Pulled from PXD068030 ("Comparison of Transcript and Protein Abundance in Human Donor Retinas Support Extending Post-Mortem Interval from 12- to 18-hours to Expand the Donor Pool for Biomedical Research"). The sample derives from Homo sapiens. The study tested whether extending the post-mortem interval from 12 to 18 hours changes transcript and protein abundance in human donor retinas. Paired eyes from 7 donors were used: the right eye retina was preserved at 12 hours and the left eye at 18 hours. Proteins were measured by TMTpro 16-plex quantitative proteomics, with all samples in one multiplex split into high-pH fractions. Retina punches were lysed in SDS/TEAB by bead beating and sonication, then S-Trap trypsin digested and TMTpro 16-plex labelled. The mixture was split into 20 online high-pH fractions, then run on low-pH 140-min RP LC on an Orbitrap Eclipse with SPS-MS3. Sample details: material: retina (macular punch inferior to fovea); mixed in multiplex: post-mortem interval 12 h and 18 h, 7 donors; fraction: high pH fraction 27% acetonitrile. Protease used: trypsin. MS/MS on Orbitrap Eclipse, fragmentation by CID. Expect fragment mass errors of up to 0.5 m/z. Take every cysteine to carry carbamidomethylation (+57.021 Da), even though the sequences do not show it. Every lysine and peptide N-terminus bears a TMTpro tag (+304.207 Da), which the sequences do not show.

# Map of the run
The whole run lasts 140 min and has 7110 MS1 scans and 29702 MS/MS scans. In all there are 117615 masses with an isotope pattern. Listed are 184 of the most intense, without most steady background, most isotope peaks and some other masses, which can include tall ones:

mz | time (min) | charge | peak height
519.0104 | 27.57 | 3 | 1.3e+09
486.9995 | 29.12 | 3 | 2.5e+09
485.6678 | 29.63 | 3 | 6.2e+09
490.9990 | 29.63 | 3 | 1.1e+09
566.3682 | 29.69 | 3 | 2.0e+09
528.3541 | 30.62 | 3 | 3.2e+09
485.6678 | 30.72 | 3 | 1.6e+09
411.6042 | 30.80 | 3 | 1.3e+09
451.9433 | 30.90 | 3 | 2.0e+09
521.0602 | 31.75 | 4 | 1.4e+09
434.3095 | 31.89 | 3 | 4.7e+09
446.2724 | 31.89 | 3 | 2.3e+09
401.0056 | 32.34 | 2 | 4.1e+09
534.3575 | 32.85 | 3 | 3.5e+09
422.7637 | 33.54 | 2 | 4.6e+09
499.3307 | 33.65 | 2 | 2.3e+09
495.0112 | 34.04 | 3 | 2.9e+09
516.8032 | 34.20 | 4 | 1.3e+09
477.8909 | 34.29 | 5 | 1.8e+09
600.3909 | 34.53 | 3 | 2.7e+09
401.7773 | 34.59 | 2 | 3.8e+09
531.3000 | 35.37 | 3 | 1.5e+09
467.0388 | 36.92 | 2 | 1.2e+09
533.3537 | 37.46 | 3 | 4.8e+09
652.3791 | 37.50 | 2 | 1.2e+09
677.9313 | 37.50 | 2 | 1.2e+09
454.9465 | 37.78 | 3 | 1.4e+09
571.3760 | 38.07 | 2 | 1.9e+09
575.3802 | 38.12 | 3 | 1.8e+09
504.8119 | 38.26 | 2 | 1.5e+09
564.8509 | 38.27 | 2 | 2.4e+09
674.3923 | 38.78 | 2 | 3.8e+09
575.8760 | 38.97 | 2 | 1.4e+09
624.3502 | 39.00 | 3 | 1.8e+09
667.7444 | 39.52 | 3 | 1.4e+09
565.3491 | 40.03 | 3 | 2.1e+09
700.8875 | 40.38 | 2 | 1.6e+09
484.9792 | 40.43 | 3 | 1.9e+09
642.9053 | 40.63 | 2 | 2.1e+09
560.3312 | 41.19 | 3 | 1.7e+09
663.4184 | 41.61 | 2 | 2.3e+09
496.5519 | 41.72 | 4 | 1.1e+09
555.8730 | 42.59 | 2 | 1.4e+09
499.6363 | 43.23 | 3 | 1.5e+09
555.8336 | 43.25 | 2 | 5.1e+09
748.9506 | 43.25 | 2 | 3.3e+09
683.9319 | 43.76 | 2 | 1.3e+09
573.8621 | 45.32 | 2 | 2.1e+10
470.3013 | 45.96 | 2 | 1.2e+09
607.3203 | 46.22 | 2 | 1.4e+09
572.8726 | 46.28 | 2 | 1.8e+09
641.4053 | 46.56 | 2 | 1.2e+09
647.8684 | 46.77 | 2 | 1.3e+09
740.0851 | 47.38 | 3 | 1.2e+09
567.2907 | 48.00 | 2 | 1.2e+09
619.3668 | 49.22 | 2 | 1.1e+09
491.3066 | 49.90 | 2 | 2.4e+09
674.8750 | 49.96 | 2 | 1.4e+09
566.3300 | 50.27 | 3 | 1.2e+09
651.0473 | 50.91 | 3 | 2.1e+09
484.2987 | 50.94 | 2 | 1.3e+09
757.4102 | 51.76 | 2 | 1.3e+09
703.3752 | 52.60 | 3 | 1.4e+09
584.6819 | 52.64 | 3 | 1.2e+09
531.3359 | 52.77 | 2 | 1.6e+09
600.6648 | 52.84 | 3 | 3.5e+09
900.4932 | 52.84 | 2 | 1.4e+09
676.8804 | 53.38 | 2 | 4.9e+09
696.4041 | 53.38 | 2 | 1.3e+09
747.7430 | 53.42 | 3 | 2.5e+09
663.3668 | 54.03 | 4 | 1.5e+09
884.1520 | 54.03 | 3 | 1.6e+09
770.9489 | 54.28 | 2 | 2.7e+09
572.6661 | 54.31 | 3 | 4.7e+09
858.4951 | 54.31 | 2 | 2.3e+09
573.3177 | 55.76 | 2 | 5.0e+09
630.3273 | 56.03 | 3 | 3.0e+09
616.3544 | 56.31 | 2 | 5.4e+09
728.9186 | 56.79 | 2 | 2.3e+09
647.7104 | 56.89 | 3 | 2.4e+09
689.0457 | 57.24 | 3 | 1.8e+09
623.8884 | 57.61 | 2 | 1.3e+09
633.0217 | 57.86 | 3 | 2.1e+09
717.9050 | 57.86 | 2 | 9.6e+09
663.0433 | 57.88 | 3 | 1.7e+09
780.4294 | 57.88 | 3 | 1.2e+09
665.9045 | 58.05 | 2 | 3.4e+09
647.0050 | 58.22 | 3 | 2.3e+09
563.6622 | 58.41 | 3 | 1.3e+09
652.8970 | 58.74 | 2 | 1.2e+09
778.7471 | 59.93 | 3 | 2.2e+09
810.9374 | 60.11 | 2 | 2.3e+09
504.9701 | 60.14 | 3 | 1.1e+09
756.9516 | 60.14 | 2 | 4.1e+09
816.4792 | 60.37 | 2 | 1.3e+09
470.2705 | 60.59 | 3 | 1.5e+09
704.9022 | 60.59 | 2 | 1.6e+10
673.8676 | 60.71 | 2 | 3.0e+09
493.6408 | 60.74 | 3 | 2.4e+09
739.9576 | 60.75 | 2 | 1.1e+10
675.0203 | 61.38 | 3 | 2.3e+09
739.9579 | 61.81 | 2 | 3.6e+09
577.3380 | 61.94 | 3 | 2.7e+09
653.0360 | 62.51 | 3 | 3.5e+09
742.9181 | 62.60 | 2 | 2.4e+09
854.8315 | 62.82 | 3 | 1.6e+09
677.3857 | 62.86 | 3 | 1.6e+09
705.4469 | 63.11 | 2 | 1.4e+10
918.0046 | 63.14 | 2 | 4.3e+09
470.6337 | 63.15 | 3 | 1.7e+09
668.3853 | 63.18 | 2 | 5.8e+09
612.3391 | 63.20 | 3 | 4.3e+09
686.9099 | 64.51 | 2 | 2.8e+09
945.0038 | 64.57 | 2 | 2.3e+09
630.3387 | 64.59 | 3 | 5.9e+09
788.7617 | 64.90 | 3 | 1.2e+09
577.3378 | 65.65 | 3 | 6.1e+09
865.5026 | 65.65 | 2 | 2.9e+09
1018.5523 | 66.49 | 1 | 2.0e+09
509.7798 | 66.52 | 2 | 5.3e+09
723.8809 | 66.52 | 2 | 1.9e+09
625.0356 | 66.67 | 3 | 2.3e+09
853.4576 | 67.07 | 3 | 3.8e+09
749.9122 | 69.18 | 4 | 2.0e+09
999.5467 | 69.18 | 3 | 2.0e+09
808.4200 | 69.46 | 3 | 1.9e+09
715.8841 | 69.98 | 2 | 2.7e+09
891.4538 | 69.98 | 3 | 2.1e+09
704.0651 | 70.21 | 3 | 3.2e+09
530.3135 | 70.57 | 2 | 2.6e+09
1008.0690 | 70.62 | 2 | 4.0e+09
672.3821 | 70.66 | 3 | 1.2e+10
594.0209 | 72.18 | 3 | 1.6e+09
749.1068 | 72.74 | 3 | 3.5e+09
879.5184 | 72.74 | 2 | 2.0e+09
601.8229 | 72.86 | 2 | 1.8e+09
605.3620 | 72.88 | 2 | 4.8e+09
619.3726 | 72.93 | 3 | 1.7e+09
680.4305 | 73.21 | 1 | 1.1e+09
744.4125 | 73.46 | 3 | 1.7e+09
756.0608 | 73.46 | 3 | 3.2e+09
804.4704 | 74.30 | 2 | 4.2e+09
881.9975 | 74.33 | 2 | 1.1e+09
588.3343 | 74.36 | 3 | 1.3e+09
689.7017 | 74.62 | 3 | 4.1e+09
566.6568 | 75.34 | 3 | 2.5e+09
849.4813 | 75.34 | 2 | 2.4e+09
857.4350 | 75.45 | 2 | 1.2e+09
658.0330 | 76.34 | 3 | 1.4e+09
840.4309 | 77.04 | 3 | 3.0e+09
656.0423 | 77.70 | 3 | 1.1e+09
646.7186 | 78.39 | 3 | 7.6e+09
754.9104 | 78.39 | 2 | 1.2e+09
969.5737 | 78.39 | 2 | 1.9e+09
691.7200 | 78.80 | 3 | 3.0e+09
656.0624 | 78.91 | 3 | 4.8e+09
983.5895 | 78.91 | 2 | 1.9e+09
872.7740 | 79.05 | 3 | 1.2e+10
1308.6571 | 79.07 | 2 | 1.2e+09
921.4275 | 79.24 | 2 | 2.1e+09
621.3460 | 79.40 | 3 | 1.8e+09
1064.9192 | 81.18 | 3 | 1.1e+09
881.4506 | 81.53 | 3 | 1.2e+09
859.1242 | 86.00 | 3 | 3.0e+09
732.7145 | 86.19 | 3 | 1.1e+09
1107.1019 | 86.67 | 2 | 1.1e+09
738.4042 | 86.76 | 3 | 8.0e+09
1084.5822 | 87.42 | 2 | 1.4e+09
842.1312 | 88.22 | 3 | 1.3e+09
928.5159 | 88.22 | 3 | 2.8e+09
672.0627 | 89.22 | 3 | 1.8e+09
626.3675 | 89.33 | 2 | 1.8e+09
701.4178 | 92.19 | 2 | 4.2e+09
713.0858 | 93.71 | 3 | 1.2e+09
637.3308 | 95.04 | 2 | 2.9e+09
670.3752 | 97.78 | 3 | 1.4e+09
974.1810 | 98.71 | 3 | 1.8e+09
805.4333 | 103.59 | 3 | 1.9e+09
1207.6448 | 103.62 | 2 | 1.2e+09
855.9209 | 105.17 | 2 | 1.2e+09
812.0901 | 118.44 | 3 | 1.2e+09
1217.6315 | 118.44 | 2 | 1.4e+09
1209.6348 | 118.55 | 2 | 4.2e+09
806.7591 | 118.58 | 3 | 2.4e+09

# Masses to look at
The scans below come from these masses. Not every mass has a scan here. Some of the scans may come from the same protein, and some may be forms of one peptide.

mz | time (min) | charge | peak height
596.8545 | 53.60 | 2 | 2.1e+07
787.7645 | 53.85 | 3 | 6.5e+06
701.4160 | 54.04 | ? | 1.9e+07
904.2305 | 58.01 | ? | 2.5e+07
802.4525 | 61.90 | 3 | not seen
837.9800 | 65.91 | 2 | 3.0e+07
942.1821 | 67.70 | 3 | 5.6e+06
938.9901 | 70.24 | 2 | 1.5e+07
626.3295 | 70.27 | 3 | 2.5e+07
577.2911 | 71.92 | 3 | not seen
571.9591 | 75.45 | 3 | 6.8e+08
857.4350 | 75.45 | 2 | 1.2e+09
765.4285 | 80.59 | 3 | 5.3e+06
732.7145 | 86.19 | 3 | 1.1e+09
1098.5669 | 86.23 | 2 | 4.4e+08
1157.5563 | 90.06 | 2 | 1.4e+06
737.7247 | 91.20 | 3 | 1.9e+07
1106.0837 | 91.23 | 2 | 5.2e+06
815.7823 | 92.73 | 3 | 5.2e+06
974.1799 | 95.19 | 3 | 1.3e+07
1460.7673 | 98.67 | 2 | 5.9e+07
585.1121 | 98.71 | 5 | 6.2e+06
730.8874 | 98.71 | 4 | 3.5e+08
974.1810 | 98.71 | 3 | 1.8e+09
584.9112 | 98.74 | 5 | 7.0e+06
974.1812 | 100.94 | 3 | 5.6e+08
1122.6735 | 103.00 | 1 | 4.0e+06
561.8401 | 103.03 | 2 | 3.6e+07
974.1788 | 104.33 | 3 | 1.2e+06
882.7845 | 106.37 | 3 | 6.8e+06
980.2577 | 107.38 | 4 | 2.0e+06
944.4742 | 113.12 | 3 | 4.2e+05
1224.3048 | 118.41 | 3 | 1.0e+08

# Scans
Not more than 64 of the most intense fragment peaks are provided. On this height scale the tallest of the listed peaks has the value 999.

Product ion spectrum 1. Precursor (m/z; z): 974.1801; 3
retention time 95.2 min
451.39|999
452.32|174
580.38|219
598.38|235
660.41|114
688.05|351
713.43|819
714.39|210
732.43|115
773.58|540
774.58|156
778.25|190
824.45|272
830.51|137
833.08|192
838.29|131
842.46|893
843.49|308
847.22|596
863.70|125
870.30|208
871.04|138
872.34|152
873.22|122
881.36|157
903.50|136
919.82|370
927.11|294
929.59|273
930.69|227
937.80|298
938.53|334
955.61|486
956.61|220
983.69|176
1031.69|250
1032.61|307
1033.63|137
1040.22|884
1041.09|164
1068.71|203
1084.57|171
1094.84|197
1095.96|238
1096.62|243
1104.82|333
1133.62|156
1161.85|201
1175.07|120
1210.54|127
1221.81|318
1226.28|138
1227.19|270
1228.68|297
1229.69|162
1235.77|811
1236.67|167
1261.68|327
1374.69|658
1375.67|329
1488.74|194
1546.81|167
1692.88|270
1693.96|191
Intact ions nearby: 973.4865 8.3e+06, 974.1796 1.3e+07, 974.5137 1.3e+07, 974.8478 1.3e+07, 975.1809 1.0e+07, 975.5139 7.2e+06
Labelled peaks: 451.39 y1 | 598.38 y2 | 713.43 y3 | 842.46 y4 | 955.61 y5 | 1068.71 y6 | 1228.68 y7 | 1546.81 y10 | 830.51 y11++ | 660.41 b3 | 903.50 b5 | 1032.61 b6 | 1133.62 b7 | 1261.68 b8 | 1374.69 b9 | 688.05 b9++ | 1488.74 b10 | 773.58 b11++ | 1692.88 b12 | 847.22 b12++ | 927.11 b13++ | 983.69 b14++ | 1040.22 b15++ | 1104.82 b16++ | 1235.77 b18++ | 580.38 y2-H2O | 824.45 y4-H2O | 938.53 y5-NH3 | 452.32 y1 M+1 | 714.39 y3 M+1 | 843.49 y4 M+1 | 956.61 y5 M+1 | 1033.63 b6 M+1 | 1229.69 y7 M+1 | 1693.96 b12 M+1
Peptide: LLENEETQINGFCIIEN[+0.9840]FK (prob. 0.99)

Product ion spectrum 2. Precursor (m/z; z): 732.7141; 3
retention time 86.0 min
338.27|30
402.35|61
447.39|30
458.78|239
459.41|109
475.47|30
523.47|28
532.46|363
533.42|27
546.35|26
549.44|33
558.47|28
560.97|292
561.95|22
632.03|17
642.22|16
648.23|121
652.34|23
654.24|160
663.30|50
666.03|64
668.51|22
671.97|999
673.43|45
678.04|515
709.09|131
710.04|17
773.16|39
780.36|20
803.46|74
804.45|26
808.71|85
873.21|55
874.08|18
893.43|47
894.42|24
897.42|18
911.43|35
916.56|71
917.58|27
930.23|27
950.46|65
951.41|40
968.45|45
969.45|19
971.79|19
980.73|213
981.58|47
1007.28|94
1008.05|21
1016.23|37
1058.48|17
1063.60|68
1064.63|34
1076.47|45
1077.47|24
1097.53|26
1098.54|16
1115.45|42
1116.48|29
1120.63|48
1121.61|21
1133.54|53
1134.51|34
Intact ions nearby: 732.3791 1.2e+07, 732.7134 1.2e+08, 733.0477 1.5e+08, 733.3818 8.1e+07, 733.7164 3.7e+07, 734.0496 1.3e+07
Labelled peaks: 338.27 y3 | 652.34 y6 | 780.36 y7 | 1076.47 y10 | 1133.54 y11 | 475.47 b2 | 546.35 b3 | 803.46 b5 | 916.56 b6 | 458.78 b6++ | 1063.60 b7 | 532.46 b7++ | 1120.63 b8 | 560.97 b8++ | 673.43 b10++ | 709.09 b11++ | 808.71 b13++ | 980.73 b16++ | 1007.28 b17-H2O++ | 447.39 a2 | 804.45 b5 M+1 | 917.58 b6 M+1 | 1064.63 b7 M+1 | 1077.47 y10 M+1 | 1121.61 b8 M+1 | 1134.51 y11 M+1
Peptide: AVAEQLFGPQAQAENTAF (prob. 0.90)

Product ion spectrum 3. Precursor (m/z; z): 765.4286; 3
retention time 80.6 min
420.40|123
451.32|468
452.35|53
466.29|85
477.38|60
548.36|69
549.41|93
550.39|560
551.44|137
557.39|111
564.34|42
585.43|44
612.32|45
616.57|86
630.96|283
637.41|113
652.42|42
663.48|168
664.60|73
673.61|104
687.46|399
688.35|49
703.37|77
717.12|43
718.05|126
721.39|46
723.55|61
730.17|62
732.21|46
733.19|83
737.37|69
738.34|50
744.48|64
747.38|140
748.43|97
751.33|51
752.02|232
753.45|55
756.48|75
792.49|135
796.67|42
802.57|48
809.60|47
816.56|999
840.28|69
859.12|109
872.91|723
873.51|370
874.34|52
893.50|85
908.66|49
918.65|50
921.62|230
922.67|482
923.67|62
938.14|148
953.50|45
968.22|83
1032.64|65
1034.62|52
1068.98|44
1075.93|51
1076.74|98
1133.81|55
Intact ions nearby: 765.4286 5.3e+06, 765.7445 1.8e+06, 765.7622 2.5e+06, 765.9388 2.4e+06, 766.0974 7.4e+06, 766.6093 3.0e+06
Labelled peaks: 451.32 y1 | 550.39 y2 | 663.48 y3 | 792.49 y4 | 921.62 y5 | 1034.62 y6 | 796.67 y10++ | 938.14 y13++ | 420.40 b1 | 703.37 b4 | 953.50 b6 | 477.38 b6++ | 557.39 b7++ | 630.96 b8++ | 687.46 b9++ | 752.02 b10++ | 816.56 b11++ | 872.91 b12++ | 922.67 b13++ | 452.35 y1 M+1 | 551.44 y2 M+1 | 664.60 y3 M+1
Peptide: DPVSHICFIEEIVK (prob. 0.99)

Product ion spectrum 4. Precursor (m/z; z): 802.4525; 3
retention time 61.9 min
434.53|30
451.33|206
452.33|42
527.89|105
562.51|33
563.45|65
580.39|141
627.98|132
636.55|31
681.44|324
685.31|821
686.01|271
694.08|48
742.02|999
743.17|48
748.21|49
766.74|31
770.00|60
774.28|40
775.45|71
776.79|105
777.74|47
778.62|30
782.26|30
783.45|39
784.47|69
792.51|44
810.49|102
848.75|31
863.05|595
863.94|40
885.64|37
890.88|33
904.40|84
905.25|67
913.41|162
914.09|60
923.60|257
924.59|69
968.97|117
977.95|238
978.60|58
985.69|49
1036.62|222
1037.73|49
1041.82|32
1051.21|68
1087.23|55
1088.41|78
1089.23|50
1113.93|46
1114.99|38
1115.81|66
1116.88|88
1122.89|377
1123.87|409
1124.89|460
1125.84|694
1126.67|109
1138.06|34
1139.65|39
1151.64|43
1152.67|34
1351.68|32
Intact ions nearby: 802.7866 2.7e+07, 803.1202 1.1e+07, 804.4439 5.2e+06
Labelled peaks: 451.33 y1 | 580.39 y2 | 681.44 y3 | 810.49 y4 | 923.60 y5 | 1036.62 y6 | 1151.64 y7 | 985.69 y12++ | 527.89 b4++ | 1125.84 b5 | 627.98 b6++ | 685.31 b7++ | 742.02 b8++ | 863.05 b10++ | 913.41 b11++ | 977.95 b12++ | 792.51 y4-H2O | 968.97 b12-H2O++ | 452.33 y1 M+1 | 924.59 y5 M+1 | 1037.73 y6 M+1 | 1126.67 b5 M+1 | 1152.67 y7 M+1
Peptide: MKGEAEDILETEK (prob. 0.99)

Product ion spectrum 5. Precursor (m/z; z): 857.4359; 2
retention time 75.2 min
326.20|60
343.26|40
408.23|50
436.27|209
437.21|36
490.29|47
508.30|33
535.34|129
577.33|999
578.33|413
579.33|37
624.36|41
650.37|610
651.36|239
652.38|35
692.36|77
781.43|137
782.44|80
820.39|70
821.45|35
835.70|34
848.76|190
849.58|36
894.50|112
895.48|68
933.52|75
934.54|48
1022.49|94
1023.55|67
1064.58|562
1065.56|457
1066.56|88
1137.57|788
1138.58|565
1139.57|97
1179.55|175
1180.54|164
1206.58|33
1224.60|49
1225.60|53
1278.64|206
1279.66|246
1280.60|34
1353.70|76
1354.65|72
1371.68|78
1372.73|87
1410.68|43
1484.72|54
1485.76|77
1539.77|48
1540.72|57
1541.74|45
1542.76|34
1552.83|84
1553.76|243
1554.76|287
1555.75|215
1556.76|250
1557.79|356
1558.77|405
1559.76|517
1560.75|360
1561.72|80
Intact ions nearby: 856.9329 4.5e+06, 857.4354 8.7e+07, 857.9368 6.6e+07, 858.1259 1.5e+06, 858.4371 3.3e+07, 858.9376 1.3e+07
Labelled peaks: 343.26 y3 | 490.29 y4 | 577.33 y5 | 692.36 y6 | 820.39 y7 | 933.52 y8 | 1064.58 y9 | 1179.55 y10 | 1278.64 y11 | 436.27 b1 | 535.34 b2 | 650.37 b3 | 781.43 b4 | 894.50 b5 | 1022.49 b6 | 1137.57 b7 | 1224.60 b8 | 1371.68 b9 | 1539.77 b11 | 326.20 y3-NH3 | 1206.58 b8-H2O | 1353.70 b9-H2O | 408.23 a1 | 848.76 parent-H2O++ | 437.21 b1 M+1 | 578.33 y5 M+1 | 651.36 b3 M+1 | 782.44 b4 M+1 | 821.45 y7 M+1 | 895.48 b5 M+1 | 934.54 y8 M+1 | 1023.55 b6 M+1 | 1065.56 y9 M+1 | 1138.58 b7 M+1 | 1180.54 y10 M+1 | 1540.72 b11 M+1
Peptide: MVDMLQDSFPAR (prob. 0.99)

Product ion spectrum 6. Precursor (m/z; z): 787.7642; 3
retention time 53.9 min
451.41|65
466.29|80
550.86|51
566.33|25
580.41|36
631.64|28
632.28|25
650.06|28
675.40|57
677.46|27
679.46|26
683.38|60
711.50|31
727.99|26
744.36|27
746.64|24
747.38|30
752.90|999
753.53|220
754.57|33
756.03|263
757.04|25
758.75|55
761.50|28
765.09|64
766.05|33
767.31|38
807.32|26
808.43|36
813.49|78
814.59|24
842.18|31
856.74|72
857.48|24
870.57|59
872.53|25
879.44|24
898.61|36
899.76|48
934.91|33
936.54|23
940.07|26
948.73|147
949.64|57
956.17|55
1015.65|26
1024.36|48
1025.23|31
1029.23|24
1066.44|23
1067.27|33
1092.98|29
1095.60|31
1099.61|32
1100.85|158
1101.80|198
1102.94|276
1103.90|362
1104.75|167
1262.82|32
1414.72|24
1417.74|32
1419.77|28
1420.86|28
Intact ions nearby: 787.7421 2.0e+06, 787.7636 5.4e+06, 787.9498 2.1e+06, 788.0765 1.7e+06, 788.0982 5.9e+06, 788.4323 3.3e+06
Labelled peaks: 451.41 y1 | 1262.82 y9 | 842.18 y13++ | 948.73 y15++ | 679.46 b3 | 808.43 b4 | 936.54 b6 | 1099.61 b7 | 956.17 b15++
Peptide: CTIEAGYPGVLSSRDK (prob. 0.90)

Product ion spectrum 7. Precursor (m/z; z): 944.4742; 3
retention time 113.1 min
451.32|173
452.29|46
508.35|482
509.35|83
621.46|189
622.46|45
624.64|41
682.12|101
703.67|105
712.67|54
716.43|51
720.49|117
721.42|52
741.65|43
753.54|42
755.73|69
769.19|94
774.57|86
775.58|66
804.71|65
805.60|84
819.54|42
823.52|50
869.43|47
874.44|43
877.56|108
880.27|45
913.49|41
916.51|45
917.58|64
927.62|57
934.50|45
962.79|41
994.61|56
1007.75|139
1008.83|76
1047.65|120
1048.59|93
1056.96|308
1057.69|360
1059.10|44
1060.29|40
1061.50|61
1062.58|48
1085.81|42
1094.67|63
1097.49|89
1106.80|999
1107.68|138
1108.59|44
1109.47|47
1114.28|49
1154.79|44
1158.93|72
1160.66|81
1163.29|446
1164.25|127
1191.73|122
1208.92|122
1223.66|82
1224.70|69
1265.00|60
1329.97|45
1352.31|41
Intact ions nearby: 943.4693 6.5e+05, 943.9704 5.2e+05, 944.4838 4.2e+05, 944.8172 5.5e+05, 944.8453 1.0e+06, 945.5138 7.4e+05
Labelled peaks: no assignments
Peptide: no confident match

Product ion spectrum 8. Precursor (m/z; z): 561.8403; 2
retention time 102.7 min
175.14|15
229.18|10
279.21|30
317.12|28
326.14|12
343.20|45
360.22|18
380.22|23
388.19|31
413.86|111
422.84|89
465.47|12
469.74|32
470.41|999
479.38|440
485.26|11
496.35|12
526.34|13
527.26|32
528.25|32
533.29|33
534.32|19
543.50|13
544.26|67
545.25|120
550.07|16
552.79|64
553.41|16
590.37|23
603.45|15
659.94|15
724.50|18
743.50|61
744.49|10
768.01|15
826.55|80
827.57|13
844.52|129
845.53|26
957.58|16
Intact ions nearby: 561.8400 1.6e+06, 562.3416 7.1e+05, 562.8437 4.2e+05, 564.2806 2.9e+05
Labelled peaks: 279.21 y2 | 380.22 y3 | 590.37 y5 | 533.29 b2 | 743.50 b4 | 844.52 b5 | 957.58 b6 | 826.55 b5-H2O | 552.79 parent-H2O++ | 744.49 b4 M+1 | 827.57 b5-H2O M+1 | 845.53 b5 M+1
Peptide: DLPLTLF (prob. 0.90)

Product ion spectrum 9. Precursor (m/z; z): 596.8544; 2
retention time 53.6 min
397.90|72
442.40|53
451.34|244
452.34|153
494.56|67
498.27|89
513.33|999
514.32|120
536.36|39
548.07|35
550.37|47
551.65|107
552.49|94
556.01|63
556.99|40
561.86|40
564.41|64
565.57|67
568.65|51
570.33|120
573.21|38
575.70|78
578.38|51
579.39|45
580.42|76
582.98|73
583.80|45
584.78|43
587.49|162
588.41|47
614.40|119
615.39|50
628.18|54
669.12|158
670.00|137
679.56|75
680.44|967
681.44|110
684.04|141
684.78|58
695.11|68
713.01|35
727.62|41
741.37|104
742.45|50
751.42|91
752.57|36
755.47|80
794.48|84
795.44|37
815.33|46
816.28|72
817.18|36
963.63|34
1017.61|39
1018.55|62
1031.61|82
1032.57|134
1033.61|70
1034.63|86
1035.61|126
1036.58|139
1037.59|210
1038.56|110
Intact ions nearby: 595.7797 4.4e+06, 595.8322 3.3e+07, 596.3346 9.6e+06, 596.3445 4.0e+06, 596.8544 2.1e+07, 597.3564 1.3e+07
Labelled peaks: 513.33 y5 | 741.37 y7 | 452.34 b1 | 680.44 b3 | 751.42 b4 | 1018.55 b7 | 514.32 y5 M+1 | 681.44 b3 M+1 | 742.45 y7 M+1 | 752.57 b4 M+1
Peptide: FLDAPAVR (prob. 0.95)

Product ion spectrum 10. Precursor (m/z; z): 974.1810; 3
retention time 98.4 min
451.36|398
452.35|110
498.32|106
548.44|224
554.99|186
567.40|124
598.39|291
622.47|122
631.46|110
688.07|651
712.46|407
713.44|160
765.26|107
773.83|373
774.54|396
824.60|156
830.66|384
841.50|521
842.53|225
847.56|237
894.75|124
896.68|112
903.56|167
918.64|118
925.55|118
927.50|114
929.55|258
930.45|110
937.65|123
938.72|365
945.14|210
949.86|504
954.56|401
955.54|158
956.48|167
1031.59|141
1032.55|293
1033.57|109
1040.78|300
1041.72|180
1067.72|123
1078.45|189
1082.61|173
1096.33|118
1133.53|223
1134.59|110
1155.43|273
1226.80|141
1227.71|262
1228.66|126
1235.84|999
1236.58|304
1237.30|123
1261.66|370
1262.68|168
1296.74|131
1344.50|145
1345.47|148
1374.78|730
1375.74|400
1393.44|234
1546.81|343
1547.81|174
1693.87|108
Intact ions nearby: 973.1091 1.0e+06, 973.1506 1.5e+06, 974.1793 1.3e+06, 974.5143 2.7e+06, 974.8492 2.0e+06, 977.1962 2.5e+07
Same precursor as scan 1, but 3 min later. A modification may sit on another residue here, which would move the fragments between the two sites. Recurring here: scan 1's b8, b9++, b12++, b13++, b18++, y1, y2 and y11++.
Labelled peaks: 451.36 y1 | 598.39 y2 | 712.46 y3 | 841.50 y4 | 954.56 y5 | 1067.72 y6 | 1227.71 y7 | 830.66 y11++ | 894.75 y12++ | 945.14 y13++ | 774.54 b4 | 903.56 b5 | 1032.55 b6 | 1133.53 b7 | 1261.66 b8 | 631.46 b8++ | 688.07 b9++ | 1693.87 b12 | 847.56 b12++ | 927.50 b13++ | 1040.78 b15++ | 1235.84 b18++ | 937.65 y5-NH3 | 918.64 b13-H2O++ | 1031.59 b15-H2O++ | 1226.80 b18-H2O++ | 773.83 y10++ or b11++ | 1374.78 y8 or b9 | 1546.81 y10 or b11 | 452.35 y1 M+1 | 713.44 y3 M+1 | 842.53 y4 M+1 | 955.54 y5 M+1 | 1033.57 b6 M+1 | 1134.59 b7 M+1 | 1228.66 y7 M+1 | 1262.68 b8 M+1
Peptide: LLENEETQIN[+0.9840]GFCIIENFK (prob. 0.80)

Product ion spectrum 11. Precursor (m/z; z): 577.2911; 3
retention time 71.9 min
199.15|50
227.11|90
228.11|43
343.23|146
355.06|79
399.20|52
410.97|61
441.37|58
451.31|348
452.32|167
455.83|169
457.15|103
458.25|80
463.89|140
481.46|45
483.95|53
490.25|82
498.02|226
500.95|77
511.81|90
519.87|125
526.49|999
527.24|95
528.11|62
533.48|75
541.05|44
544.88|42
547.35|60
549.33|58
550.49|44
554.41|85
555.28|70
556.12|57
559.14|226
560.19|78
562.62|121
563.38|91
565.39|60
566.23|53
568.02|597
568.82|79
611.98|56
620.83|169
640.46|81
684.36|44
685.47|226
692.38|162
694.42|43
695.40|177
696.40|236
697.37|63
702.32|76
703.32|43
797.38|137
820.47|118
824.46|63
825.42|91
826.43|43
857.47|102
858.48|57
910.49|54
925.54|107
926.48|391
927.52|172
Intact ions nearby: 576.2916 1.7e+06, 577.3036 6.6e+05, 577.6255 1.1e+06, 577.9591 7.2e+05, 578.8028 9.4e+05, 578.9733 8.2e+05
Compared with scan 5, this peptide measures about 15.99 Da heavier. Recurring here: that scan's y3, y4, y6 and y7. Moved by the same mass: scan 5's b4 to 797.38, b5 to 910.49.
Labelled peaks: 343.23 y3 | 490.25 y4 | 692.38 y6 | 820.47 y7 | 410.97 y7++ | 797.38 b4 | 910.49 b5 | 519.87 b6++ | 620.83 b8++ | 694.42 b9++ | 685.47 b9-H2O++
Peptide: M[+15.9949]VDMLQDSFPAR (prob. 0.70); else MVDM[+15.9949]LQDSFPAR (prob. 0.20)
The site of the modification is ambiguous.

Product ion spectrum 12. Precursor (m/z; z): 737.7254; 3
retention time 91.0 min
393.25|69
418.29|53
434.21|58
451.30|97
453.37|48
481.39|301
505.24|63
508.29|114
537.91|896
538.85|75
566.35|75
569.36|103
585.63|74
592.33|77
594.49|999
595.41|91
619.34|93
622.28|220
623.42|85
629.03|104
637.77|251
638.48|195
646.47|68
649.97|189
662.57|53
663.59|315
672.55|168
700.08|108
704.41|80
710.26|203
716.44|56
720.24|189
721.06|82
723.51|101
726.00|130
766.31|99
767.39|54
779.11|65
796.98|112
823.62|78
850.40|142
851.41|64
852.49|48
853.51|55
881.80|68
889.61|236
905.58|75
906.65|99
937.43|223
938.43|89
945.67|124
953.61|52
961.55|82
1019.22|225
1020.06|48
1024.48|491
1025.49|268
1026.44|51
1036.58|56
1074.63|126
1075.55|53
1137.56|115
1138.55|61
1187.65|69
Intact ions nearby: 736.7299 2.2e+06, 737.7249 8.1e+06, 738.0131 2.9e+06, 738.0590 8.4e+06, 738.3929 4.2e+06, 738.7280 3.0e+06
Labelled peaks: 393.25 y3 | 508.29 y4 | 622.28 y5 | 850.40 y7 | 937.43 y8 | 1024.48 y9 | 1137.56 y10 | 569.36 y10++ | 418.29 b1 | 646.47 b3 | 961.55 b6 | 481.39 b6++ | 1074.63 b7 | 537.91 b7++ | 1187.65 b8 | 594.49 b8++ | 637.77 b9++ | 945.67 b15++ | 1019.22 b16++ | 629.03 b9-H2O++ | 672.55 b10-H2O++ | 505.24 a2 | 623.42 y5 M+1 | 851.41 y7 M+1 | 938.43 y8 M+1 | 1025.49 y9 M+1 | 1075.55 b7 M+1 | 1138.55 y10 M+1
Peptide: IDLSNNLISSIDNDAFR (prob. 0.99)

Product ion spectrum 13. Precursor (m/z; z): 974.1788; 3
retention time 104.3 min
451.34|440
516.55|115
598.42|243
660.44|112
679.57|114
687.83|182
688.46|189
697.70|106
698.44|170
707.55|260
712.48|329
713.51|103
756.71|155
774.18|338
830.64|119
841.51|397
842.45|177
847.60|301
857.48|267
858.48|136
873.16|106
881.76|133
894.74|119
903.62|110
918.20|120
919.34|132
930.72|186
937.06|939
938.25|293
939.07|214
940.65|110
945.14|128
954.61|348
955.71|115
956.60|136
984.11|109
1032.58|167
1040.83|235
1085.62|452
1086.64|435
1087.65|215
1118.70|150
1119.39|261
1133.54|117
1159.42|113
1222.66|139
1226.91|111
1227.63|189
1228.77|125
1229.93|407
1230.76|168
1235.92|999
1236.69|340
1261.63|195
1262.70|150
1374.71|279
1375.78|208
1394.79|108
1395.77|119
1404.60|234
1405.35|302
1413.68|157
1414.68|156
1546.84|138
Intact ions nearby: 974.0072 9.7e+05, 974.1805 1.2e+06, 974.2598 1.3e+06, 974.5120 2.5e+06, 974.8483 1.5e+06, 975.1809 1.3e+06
Same precursor as scan 1, but 9 min later. A modification may sit on another residue here, which would move the fragments between the two sites. Recurring here: that scan's b7, b8, b12++, b14++, b18++, y1, y2 and y11++.
Labelled peaks: 451.34 y1 | 598.42 y2 | 712.48 y3 | 841.51 y4 | 954.61 y5 | 1227.63 y7 | 830.64 y11++ | 894.74 y12++ | 945.14 y13++ | 660.44 b3 | 903.62 b5 | 1032.58 b6 | 1133.54 b7 | 1261.63 b8 | 847.60 b12++ | 984.11 b14++ | 1040.83 b15++ | 1235.92 b18++ | 707.55 y9-H2O++ | 687.83 b9++ or y8++ | 774.18 y10++ or b11++ | 1374.71 y8 or b9 | 1546.84 y10 or b11 | 713.51 y3 M+1 | 842.45 y4 M+1 | 955.71 y5 M+1 | 1228.77 y7 M+1 | 1262.70 b8 M+1
Peptide: LLENEETQIN[+0.9840]GFCIIENFK (prob. 0.50); else LLENEETQ[+0.9840]INGFCIIENFK (prob. 0.10)
The site of the modification is ambiguous.

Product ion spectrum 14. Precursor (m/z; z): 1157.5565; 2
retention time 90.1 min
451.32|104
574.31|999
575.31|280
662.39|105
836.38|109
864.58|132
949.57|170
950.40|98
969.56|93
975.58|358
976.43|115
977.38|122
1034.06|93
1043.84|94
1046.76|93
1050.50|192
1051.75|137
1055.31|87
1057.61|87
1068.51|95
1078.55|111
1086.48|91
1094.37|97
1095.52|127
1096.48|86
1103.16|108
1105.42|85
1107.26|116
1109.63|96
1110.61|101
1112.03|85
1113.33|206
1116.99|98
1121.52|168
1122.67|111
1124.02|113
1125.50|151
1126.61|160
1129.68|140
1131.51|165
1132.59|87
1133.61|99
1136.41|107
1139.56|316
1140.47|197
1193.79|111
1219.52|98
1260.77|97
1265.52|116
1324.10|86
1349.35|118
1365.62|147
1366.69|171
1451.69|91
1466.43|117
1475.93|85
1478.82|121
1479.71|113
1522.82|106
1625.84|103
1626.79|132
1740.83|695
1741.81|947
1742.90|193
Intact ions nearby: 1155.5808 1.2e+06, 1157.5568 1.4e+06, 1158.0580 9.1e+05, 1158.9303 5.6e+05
Labelled peaks: 574.31 y5 | 836.38 y7 | 949.57 y8 | 1078.55 y9 | 864.58 b5 | 1050.50 b6 | 1365.62 b8 | 1478.82 b9 | 1625.84 b10 | 1740.83 b11 | 1219.52 b7-NH3 | 575.31 y5 M+1 | 950.40 y8 M+1 | 1479.71 b9 M+1
Peptide: TSENQWWELFDPNTSR (prob. 0.90)

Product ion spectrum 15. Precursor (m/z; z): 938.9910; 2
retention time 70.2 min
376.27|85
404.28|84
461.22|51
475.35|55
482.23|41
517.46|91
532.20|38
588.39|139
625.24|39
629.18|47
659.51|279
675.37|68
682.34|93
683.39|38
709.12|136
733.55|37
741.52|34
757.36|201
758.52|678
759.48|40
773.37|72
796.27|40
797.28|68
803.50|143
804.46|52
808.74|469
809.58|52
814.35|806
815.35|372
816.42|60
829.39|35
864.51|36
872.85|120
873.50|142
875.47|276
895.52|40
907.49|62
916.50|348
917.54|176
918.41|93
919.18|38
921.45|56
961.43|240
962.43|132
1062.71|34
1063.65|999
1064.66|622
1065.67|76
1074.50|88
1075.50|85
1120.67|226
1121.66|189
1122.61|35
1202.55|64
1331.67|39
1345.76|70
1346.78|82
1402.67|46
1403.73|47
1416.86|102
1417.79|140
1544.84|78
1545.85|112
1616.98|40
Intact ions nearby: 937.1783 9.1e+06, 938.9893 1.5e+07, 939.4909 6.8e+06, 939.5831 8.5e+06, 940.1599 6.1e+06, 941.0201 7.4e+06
Compared with scan 2, the neutral mass is about 319.15 Da lighter. The peaks in common include that scan's b2, b5, b6, b7 and b8. Moved by the same mass: scan 2's y7 to 461.22 (y4 here), y10 to 757.36 (y7 here), y11 to 814.35 (y8 here).
Labelled peaks: 461.22 y4 | 532.20 y5 | 757.36 y7 | 814.35 y8 | 961.43 y9 | 1074.50 y10 | 1202.55 y11 | 1331.67 y12 | 1402.67 y13 | 376.27 b1 | 475.35 b2 | 675.37 b4 | 803.50 b5 | 916.50 b6 | 1063.65 b7 | 1120.67 b8 | 1345.76 b10 | 1416.86 b11 | 1544.84 b12 | 797.28 y8-NH3 | 804.46 b5 M+1 | 815.35 y8 M+1 | 917.54 b6 M+1 | 962.43 y9 M+1 | 1064.66 b7 M+1 | 1121.66 b8 M+1 | 1403.73 y13 M+1
Peptide: AVAEQLFGPQAQAEN (prob. 0.99)

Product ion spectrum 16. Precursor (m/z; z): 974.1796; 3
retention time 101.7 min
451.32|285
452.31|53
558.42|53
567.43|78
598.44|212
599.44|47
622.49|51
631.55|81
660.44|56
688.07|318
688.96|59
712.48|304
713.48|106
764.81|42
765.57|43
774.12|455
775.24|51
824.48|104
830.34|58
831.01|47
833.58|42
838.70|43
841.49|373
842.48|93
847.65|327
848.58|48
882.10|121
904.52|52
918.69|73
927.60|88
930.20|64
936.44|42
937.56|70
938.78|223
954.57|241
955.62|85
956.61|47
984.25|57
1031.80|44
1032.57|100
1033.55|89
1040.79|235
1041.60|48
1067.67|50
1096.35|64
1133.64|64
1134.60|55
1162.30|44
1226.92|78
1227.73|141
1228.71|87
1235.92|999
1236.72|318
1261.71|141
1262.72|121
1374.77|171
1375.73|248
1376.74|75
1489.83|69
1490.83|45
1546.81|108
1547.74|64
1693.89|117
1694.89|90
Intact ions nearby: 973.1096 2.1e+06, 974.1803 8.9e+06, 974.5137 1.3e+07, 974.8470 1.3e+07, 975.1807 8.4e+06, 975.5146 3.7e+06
The same precursor as scan 1, but 7 min later. A modification may sit on another residue here, which would move the fragments between the two sites. The peaks in common include scan 1's b3, b12++, b13++, b18++, y1 and y2.
Labelled peaks: 451.32 y1 | 598.44 y2 | 712.48 y3 | 841.49 y4 | 954.57 y5 | 1067.67 y6 | 1227.73 y7 | 1374.77 y8 | 688.07 y8++ | 660.44 b3 | 904.52 b5 | 1375.73 b9 | 1489.83 b10 | 1546.81 b11 | 774.12 b11++ | 1693.89 b12 | 847.65 b12++ | 927.60 b13++ | 984.25 b14++ | 1040.79 b15++ | 1162.30 b17++ | 1235.92 b18++ | 824.48 y4-NH3 | 937.56 y5-NH3 | 452.31 y1 M+1 | 599.44 y2 M+1 | 713.48 y3 M+1 | 842.48 y4 M+1 | 955.62 y5 M+1 | 1228.71 y7 M+1 | 1376.74 b9 M+1 | 1490.83 b10 M+1 | 1547.74 b11 M+1 | 1694.89 b12 M+1
Peptide: LLEN[+0.9840]EETQINGFCIIENFK (prob. 0.80); else LLENEETQIN[+0.9840]GFCIIENFK (prob. 0.15)
The site of the modification is ambiguous.

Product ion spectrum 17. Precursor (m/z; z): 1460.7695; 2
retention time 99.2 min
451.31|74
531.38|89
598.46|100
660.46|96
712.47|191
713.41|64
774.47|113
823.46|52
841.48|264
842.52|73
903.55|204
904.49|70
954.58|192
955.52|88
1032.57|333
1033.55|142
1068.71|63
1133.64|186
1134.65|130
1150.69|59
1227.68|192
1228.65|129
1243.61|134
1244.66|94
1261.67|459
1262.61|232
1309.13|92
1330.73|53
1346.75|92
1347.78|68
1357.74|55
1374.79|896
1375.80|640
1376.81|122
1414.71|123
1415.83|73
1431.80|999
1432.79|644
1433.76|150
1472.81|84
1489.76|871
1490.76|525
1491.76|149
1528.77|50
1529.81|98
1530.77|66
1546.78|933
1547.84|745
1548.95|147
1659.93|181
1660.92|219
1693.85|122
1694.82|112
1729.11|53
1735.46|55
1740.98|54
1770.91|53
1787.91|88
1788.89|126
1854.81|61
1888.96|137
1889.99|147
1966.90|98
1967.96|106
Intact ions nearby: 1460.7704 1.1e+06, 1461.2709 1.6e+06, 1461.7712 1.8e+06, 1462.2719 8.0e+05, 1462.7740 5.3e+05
Same neutral mass as scan 1, at another charge, but 4 min later. A modification may sit on another residue here, which would move the fragments between the two sites. The peaks in common include that scan's b3, b5, b6, b7, b8, y1, y2 and y10.
Labelled peaks: 451.31 y1 | 598.46 y2 | 712.47 y3 | 841.48 y4 | 954.58 y5 | 1227.68 y7 | 1431.80 y9 | 1546.78 y10 | 1659.93 y11 | 1787.91 y12 | 1888.96 y13 | 531.38 b2 | 660.46 b3 | 774.47 b4 | 903.55 b5 | 1032.57 b6 | 1133.64 b7 | 1261.67 b8 | 1489.76 b10 | 1693.85 b12 | 1966.90 b14 | 823.46 y4-H2O | 1414.71 y9-NH3 | 1770.91 y12-NH3 | 1243.61 b8-H2O | 1472.81 b10-NH3 | 1346.75 a9 | 1374.79 y8 or b9 | 1529.81 b11-NH3 or y10-NH3 | 713.41 y3 M+1 | 842.52 y4 M+1 | 904.49 b5 M+1 | 955.52 y5 M+1 | 1033.55 b6 M+1 | 1134.65 b7 M+1 | 1228.65 y7 M+1 | 1262.61 b8 M+1 | 1415.83 y9-NH3 M+1 | 1432.79 y9 M+1 | 1490.76 b10 M+1 | 1547.84 y10 M+1 | 1660.92 y11 M+1 | 1694.82 b12 M+1 | 1889.99 y13 M+1 | 1967.96 b14 M+1
Peptide: LLENEETQIN[+0.9840]GFCIIENFK (prob. 0.95)

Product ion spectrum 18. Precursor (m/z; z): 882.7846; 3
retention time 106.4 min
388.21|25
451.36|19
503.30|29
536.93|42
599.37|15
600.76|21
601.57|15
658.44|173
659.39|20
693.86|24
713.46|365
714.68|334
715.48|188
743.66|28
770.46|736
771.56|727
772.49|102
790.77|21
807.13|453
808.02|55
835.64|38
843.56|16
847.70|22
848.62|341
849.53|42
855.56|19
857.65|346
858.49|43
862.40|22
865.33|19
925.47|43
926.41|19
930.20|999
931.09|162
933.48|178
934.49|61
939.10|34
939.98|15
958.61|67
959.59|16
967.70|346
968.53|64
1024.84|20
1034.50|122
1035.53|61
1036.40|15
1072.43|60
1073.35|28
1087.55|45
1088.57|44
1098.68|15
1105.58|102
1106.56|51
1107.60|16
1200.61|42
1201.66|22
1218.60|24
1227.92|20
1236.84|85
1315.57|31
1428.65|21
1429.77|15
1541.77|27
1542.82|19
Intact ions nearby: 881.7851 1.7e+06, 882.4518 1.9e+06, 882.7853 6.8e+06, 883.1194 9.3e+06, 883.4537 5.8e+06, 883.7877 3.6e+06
Labelled peaks: 388.21 y3 | 503.30 y4 | 713.46 y6 | 770.46 y7 | 933.48 y8 | 1034.50 y9 | 1105.58 y10 | 1218.60 y11 | 925.47 b6 | 1200.61 b8 | 1315.57 b9 | 658.44 b9++ | 1428.65 b10 | 1541.77 b11 | 807.13 b12++ | 857.65 b13++ | 939.10 b14++ | 967.70 b15++ | 1236.84 b20++ | 1087.55 y10-H2O | 848.62 b13-H2O++ | 930.20 b14-H2O++ | 958.61 b15-H2O++ | 926.41 b6 M+1 | 934.49 y8 M+1 | 1035.53 y9 M+1 | 1106.56 y10 M+1 | 1429.77 b10 M+1 | 1542.82 b11 M+1
Peptide: SFEADAFQDLLATYGPLDNVR (prob. 0.99)

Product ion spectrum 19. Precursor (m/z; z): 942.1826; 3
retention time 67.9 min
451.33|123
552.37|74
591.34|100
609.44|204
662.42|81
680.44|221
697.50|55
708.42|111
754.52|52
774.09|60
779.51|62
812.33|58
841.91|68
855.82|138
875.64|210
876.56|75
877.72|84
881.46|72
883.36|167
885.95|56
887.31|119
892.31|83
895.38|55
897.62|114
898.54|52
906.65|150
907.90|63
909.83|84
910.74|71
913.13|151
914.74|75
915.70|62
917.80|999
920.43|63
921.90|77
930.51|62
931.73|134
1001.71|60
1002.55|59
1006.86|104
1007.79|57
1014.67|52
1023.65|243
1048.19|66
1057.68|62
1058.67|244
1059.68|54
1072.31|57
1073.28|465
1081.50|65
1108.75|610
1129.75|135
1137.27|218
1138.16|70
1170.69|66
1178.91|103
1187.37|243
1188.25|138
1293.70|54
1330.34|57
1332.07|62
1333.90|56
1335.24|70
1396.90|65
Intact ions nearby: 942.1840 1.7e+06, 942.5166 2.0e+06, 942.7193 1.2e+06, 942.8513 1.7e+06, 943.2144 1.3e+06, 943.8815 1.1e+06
Labelled peaks: 451.33 y1 | 552.37 y2 | 609.44 y3 | 680.44 y4 | 779.51 y5 | 906.65 b14++ | 1023.65 b16++ | 1073.28 b17++ | 1108.75 b18++ | 1137.27 b19++ | 591.34 y3-H2O | 662.42 y4-H2O | 1081.50 b7-NH3 | 897.62 b14-H2O++ | 1178.91 b20-H2O++ | 855.82 b13++ or y14-NH3++
Peptide: HTLGQQEVEVDGLTAYVAGTK (prob. 0.90)

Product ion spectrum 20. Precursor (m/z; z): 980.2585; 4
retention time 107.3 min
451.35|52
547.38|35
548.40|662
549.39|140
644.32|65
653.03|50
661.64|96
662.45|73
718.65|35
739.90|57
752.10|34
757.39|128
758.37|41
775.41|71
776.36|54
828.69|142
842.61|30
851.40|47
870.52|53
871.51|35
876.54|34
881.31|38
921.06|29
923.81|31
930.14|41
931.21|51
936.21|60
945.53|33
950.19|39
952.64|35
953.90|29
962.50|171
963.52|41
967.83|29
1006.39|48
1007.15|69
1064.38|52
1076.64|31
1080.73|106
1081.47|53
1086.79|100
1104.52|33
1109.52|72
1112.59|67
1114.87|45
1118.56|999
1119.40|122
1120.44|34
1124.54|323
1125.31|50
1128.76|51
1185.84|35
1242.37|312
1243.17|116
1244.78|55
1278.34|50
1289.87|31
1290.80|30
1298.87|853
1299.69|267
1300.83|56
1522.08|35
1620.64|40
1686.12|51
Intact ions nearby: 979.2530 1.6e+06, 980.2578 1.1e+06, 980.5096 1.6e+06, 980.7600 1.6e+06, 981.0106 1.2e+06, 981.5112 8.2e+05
Labelled peaks: 451.35 y1 | 548.40 y2 | 661.64 y3 | 876.54 y6 | 739.90 b11++ | 1128.76 b17++ | 1185.84 b18++ | 1242.37 b19++ | 1298.87 b20++ | 1686.12 b28++ | 549.39 y2 M+1
Peptide: VFVHGDDLSGFYQEIDENILPSDFGGTLPK (prob. 0.90)

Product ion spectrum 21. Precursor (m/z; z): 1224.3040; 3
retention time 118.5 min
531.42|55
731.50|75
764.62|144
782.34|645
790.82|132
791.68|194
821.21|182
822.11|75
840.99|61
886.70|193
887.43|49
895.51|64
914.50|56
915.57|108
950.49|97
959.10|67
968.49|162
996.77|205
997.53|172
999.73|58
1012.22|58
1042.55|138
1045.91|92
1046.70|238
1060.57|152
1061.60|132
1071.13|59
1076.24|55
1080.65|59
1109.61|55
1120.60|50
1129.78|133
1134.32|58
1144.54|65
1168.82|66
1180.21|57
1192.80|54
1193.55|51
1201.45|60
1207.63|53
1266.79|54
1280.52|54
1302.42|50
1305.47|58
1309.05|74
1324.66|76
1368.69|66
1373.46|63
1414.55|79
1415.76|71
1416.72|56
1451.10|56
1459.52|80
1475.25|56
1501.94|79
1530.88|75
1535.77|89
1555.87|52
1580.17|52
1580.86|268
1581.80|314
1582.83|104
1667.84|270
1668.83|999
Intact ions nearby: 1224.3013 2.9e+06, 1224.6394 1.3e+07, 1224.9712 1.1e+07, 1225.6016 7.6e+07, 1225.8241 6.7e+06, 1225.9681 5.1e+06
Labelled peaks: 1060.57 y7 | 1207.63 y8 | 1580.86 y11 | 790.82 y11++ | 950.49 y14++ | 1414.55 y22++ | 1042.55 b7 | 764.62 b11++ | 821.21 b12++ | 886.70 b13++ | 968.49 b14++ | 996.77 b15++ | 1045.91 b16++ | 959.10 b14-H2O++ | 915.57 a6 | 1581.80 y11 M+1
Peptide: DNNPVVVLENELMYGVPFEFPPEAQSK (prob. 0.60)

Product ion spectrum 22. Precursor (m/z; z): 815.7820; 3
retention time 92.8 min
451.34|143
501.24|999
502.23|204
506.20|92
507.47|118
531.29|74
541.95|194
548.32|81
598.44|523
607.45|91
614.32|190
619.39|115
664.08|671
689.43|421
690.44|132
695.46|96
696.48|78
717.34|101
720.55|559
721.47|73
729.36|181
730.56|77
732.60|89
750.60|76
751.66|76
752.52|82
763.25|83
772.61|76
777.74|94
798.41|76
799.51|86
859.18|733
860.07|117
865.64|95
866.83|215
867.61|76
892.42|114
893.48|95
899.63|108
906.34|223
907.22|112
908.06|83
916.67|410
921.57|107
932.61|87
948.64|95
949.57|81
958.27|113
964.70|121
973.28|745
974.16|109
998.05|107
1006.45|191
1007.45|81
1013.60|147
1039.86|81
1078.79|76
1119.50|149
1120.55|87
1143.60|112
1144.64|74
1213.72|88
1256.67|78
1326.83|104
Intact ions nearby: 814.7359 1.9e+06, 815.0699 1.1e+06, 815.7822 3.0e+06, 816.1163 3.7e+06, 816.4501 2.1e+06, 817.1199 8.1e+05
Labelled peaks: 501.24 y4 | 614.32 y5 | 729.36 y6 | 892.42 y7 | 1006.45 y8 | 1119.50 y9 | 717.34 y12++ | 689.43 b4 | 1013.60 b7 | 1213.72 b9 | 607.45 b9++ | 1326.83 b10 | 664.08 b10++ | 720.55 b11++ | 777.74 b12++ | 859.18 b13++ | 916.67 b14++ | 973.28 b15++ | 1078.79 b17++ | 598.44 b9-H2O++ | 502.23 y4 M+1 | 690.44 b4 M+1 | 1007.45 y8 M+1 | 1120.55 y9 M+1
Peptide: GLDVPQVSLIINYDLPNN[+0.9840]R (prob. 0.65); else GLDVPQVSLIINYDLPN[+0.9840]NR (prob. 0.30)
The site of the modification is ambiguous.

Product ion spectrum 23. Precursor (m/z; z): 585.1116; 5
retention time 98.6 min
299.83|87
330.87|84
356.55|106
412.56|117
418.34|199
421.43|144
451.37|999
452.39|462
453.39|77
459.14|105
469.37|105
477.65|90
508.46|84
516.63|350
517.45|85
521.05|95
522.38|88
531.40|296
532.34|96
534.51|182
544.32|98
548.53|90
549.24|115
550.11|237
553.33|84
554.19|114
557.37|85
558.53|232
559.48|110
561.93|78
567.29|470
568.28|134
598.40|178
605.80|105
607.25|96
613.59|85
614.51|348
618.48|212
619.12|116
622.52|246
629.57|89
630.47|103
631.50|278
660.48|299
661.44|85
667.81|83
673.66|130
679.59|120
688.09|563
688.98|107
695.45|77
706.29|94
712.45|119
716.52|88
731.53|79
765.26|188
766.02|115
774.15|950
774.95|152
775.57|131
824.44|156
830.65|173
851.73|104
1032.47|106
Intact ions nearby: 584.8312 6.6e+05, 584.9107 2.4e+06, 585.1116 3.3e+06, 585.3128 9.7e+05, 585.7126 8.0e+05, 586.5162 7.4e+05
Labelled peaks: 451.37 y1 | 598.40 y2 | 712.45 y3 | 421.43 y4++ | 534.51 y6++ | 614.51 y7++ | 716.52 y9++ | 830.65 y11++ | 418.34 b1 | 531.40 b2 | 660.48 b3 | 688.09 b9++ | 695.45 y3-NH3 | 774.15 y10++ or b11++ | 532.34 b2 M+1 | 661.44 b3 M+1
Peptide: LLENEETQIN[+0.9840]GFCIIENFK at M+1 (prob. 0.85)

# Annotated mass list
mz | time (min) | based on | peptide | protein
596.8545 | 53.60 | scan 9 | FLDAPAVR | PDHB
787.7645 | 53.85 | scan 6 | CTIEAGYPGVLSSRDK | RLBP1
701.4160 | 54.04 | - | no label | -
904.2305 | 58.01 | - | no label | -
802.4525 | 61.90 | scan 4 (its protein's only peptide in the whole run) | MKGEAEDILETEK | PLGRKT (rests on one peptide)
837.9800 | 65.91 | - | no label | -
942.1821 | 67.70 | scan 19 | HTLGQQEVEVDGLTAYVAGTK | AMDHD2
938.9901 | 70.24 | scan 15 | AVAEQLFGPQAQAEN | RLBP1
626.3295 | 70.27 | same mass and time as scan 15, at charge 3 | AVAEQLFGPQAQAEN | RLBP1
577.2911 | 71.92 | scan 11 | M[+15.9949]VDMLQDSFPAR (site uncertain) | RLBP1
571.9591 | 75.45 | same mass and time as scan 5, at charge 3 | MVDMLQDSFPAR | RLBP1
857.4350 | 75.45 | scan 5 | MVDMLQDSFPAR | RLBP1
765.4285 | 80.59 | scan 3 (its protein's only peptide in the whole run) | DPVSHICFIEEIVK | COG5 (rests on one peptide)
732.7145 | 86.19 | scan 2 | AVAEQLFGPQAQAENTAF | RLBP1
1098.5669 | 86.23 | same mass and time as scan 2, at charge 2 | AVAEQLFGPQAQAENTAF | RLBP1
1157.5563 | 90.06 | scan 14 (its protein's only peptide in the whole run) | TSENQWWELFDPNTSR | ARHGAP39 (rests on one peptide)
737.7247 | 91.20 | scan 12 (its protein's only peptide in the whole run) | IDLSNNLISSIDNDAFR | OPTC (rests on one peptide)
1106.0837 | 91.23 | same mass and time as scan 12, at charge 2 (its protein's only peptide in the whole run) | IDLSNNLISSIDNDAFR | OPTC (rests on one peptide)
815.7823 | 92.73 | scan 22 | GLDVPQVSLIINYDLPNN[+0.9840]R (site uncertain) | EIF4A3
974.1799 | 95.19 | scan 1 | LLENEETQINGFCIIEN[+0.9840]FK | RLBP1
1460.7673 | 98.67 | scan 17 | LLENEETQIN[+0.9840]GFCIIENFK | RLBP1
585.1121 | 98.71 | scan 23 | LLENEETQIN[+0.9840]GFCIIENFK at M+1 | RLBP1
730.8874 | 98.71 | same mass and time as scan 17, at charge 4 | LLENEETQIN[+0.9840]GFCIIENFK | RLBP1
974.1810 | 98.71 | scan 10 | LLENEETQIN[+0.9840]GFCIIENFK (uncertain) | RLBP1, if the peptide is right
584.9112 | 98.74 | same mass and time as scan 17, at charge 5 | LLENEETQIN[+0.9840]GFCIIENFK | RLBP1
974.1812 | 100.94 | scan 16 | LLEN[+0.9840]EETQINGFCIIENFK (site uncertain) | RLBP1
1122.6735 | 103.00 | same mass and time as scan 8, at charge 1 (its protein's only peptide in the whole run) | DLPLTLF | RBKS (rests on one peptide)
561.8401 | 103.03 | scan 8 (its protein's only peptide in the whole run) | DLPLTLF | RBKS (rests on one peptide)
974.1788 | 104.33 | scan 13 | LLENEETQIN[+0.9840]GFCIIENFK (uncertain) | RLBP1, if the peptide is right
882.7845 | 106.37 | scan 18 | SFEADAFQDLLATYGPLDNVR | AMDHD2
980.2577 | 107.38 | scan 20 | VFVHGDDLSGFYQEIDENILPSDFGGTLPK | RLBP1
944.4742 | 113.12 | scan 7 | no label | -
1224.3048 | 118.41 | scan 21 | DNNPVVVLENELMYGVPFEFPPEAQSK (uncertain) | PDHB, if the peptide is right

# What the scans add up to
- Scans 1, 2, 5, 6, 11, 15, 16, 17, 20 and 23: 6 peptides of Retinaldehyde-binding protein 1 (RLBP1, P12271). These scans cover residues 138-153, 187-205, 223-234, 266-295 and 300-317 of its 317 residues. Scans 10 and 13 may belong here too.
- Scans 18 and 19: 2 peptides of N-acetylglucosamine-6-phosphate deacetylase (AMDHD2, Q9Y303). These scans cover residues 162-182 and 306-326 of its 409 residues.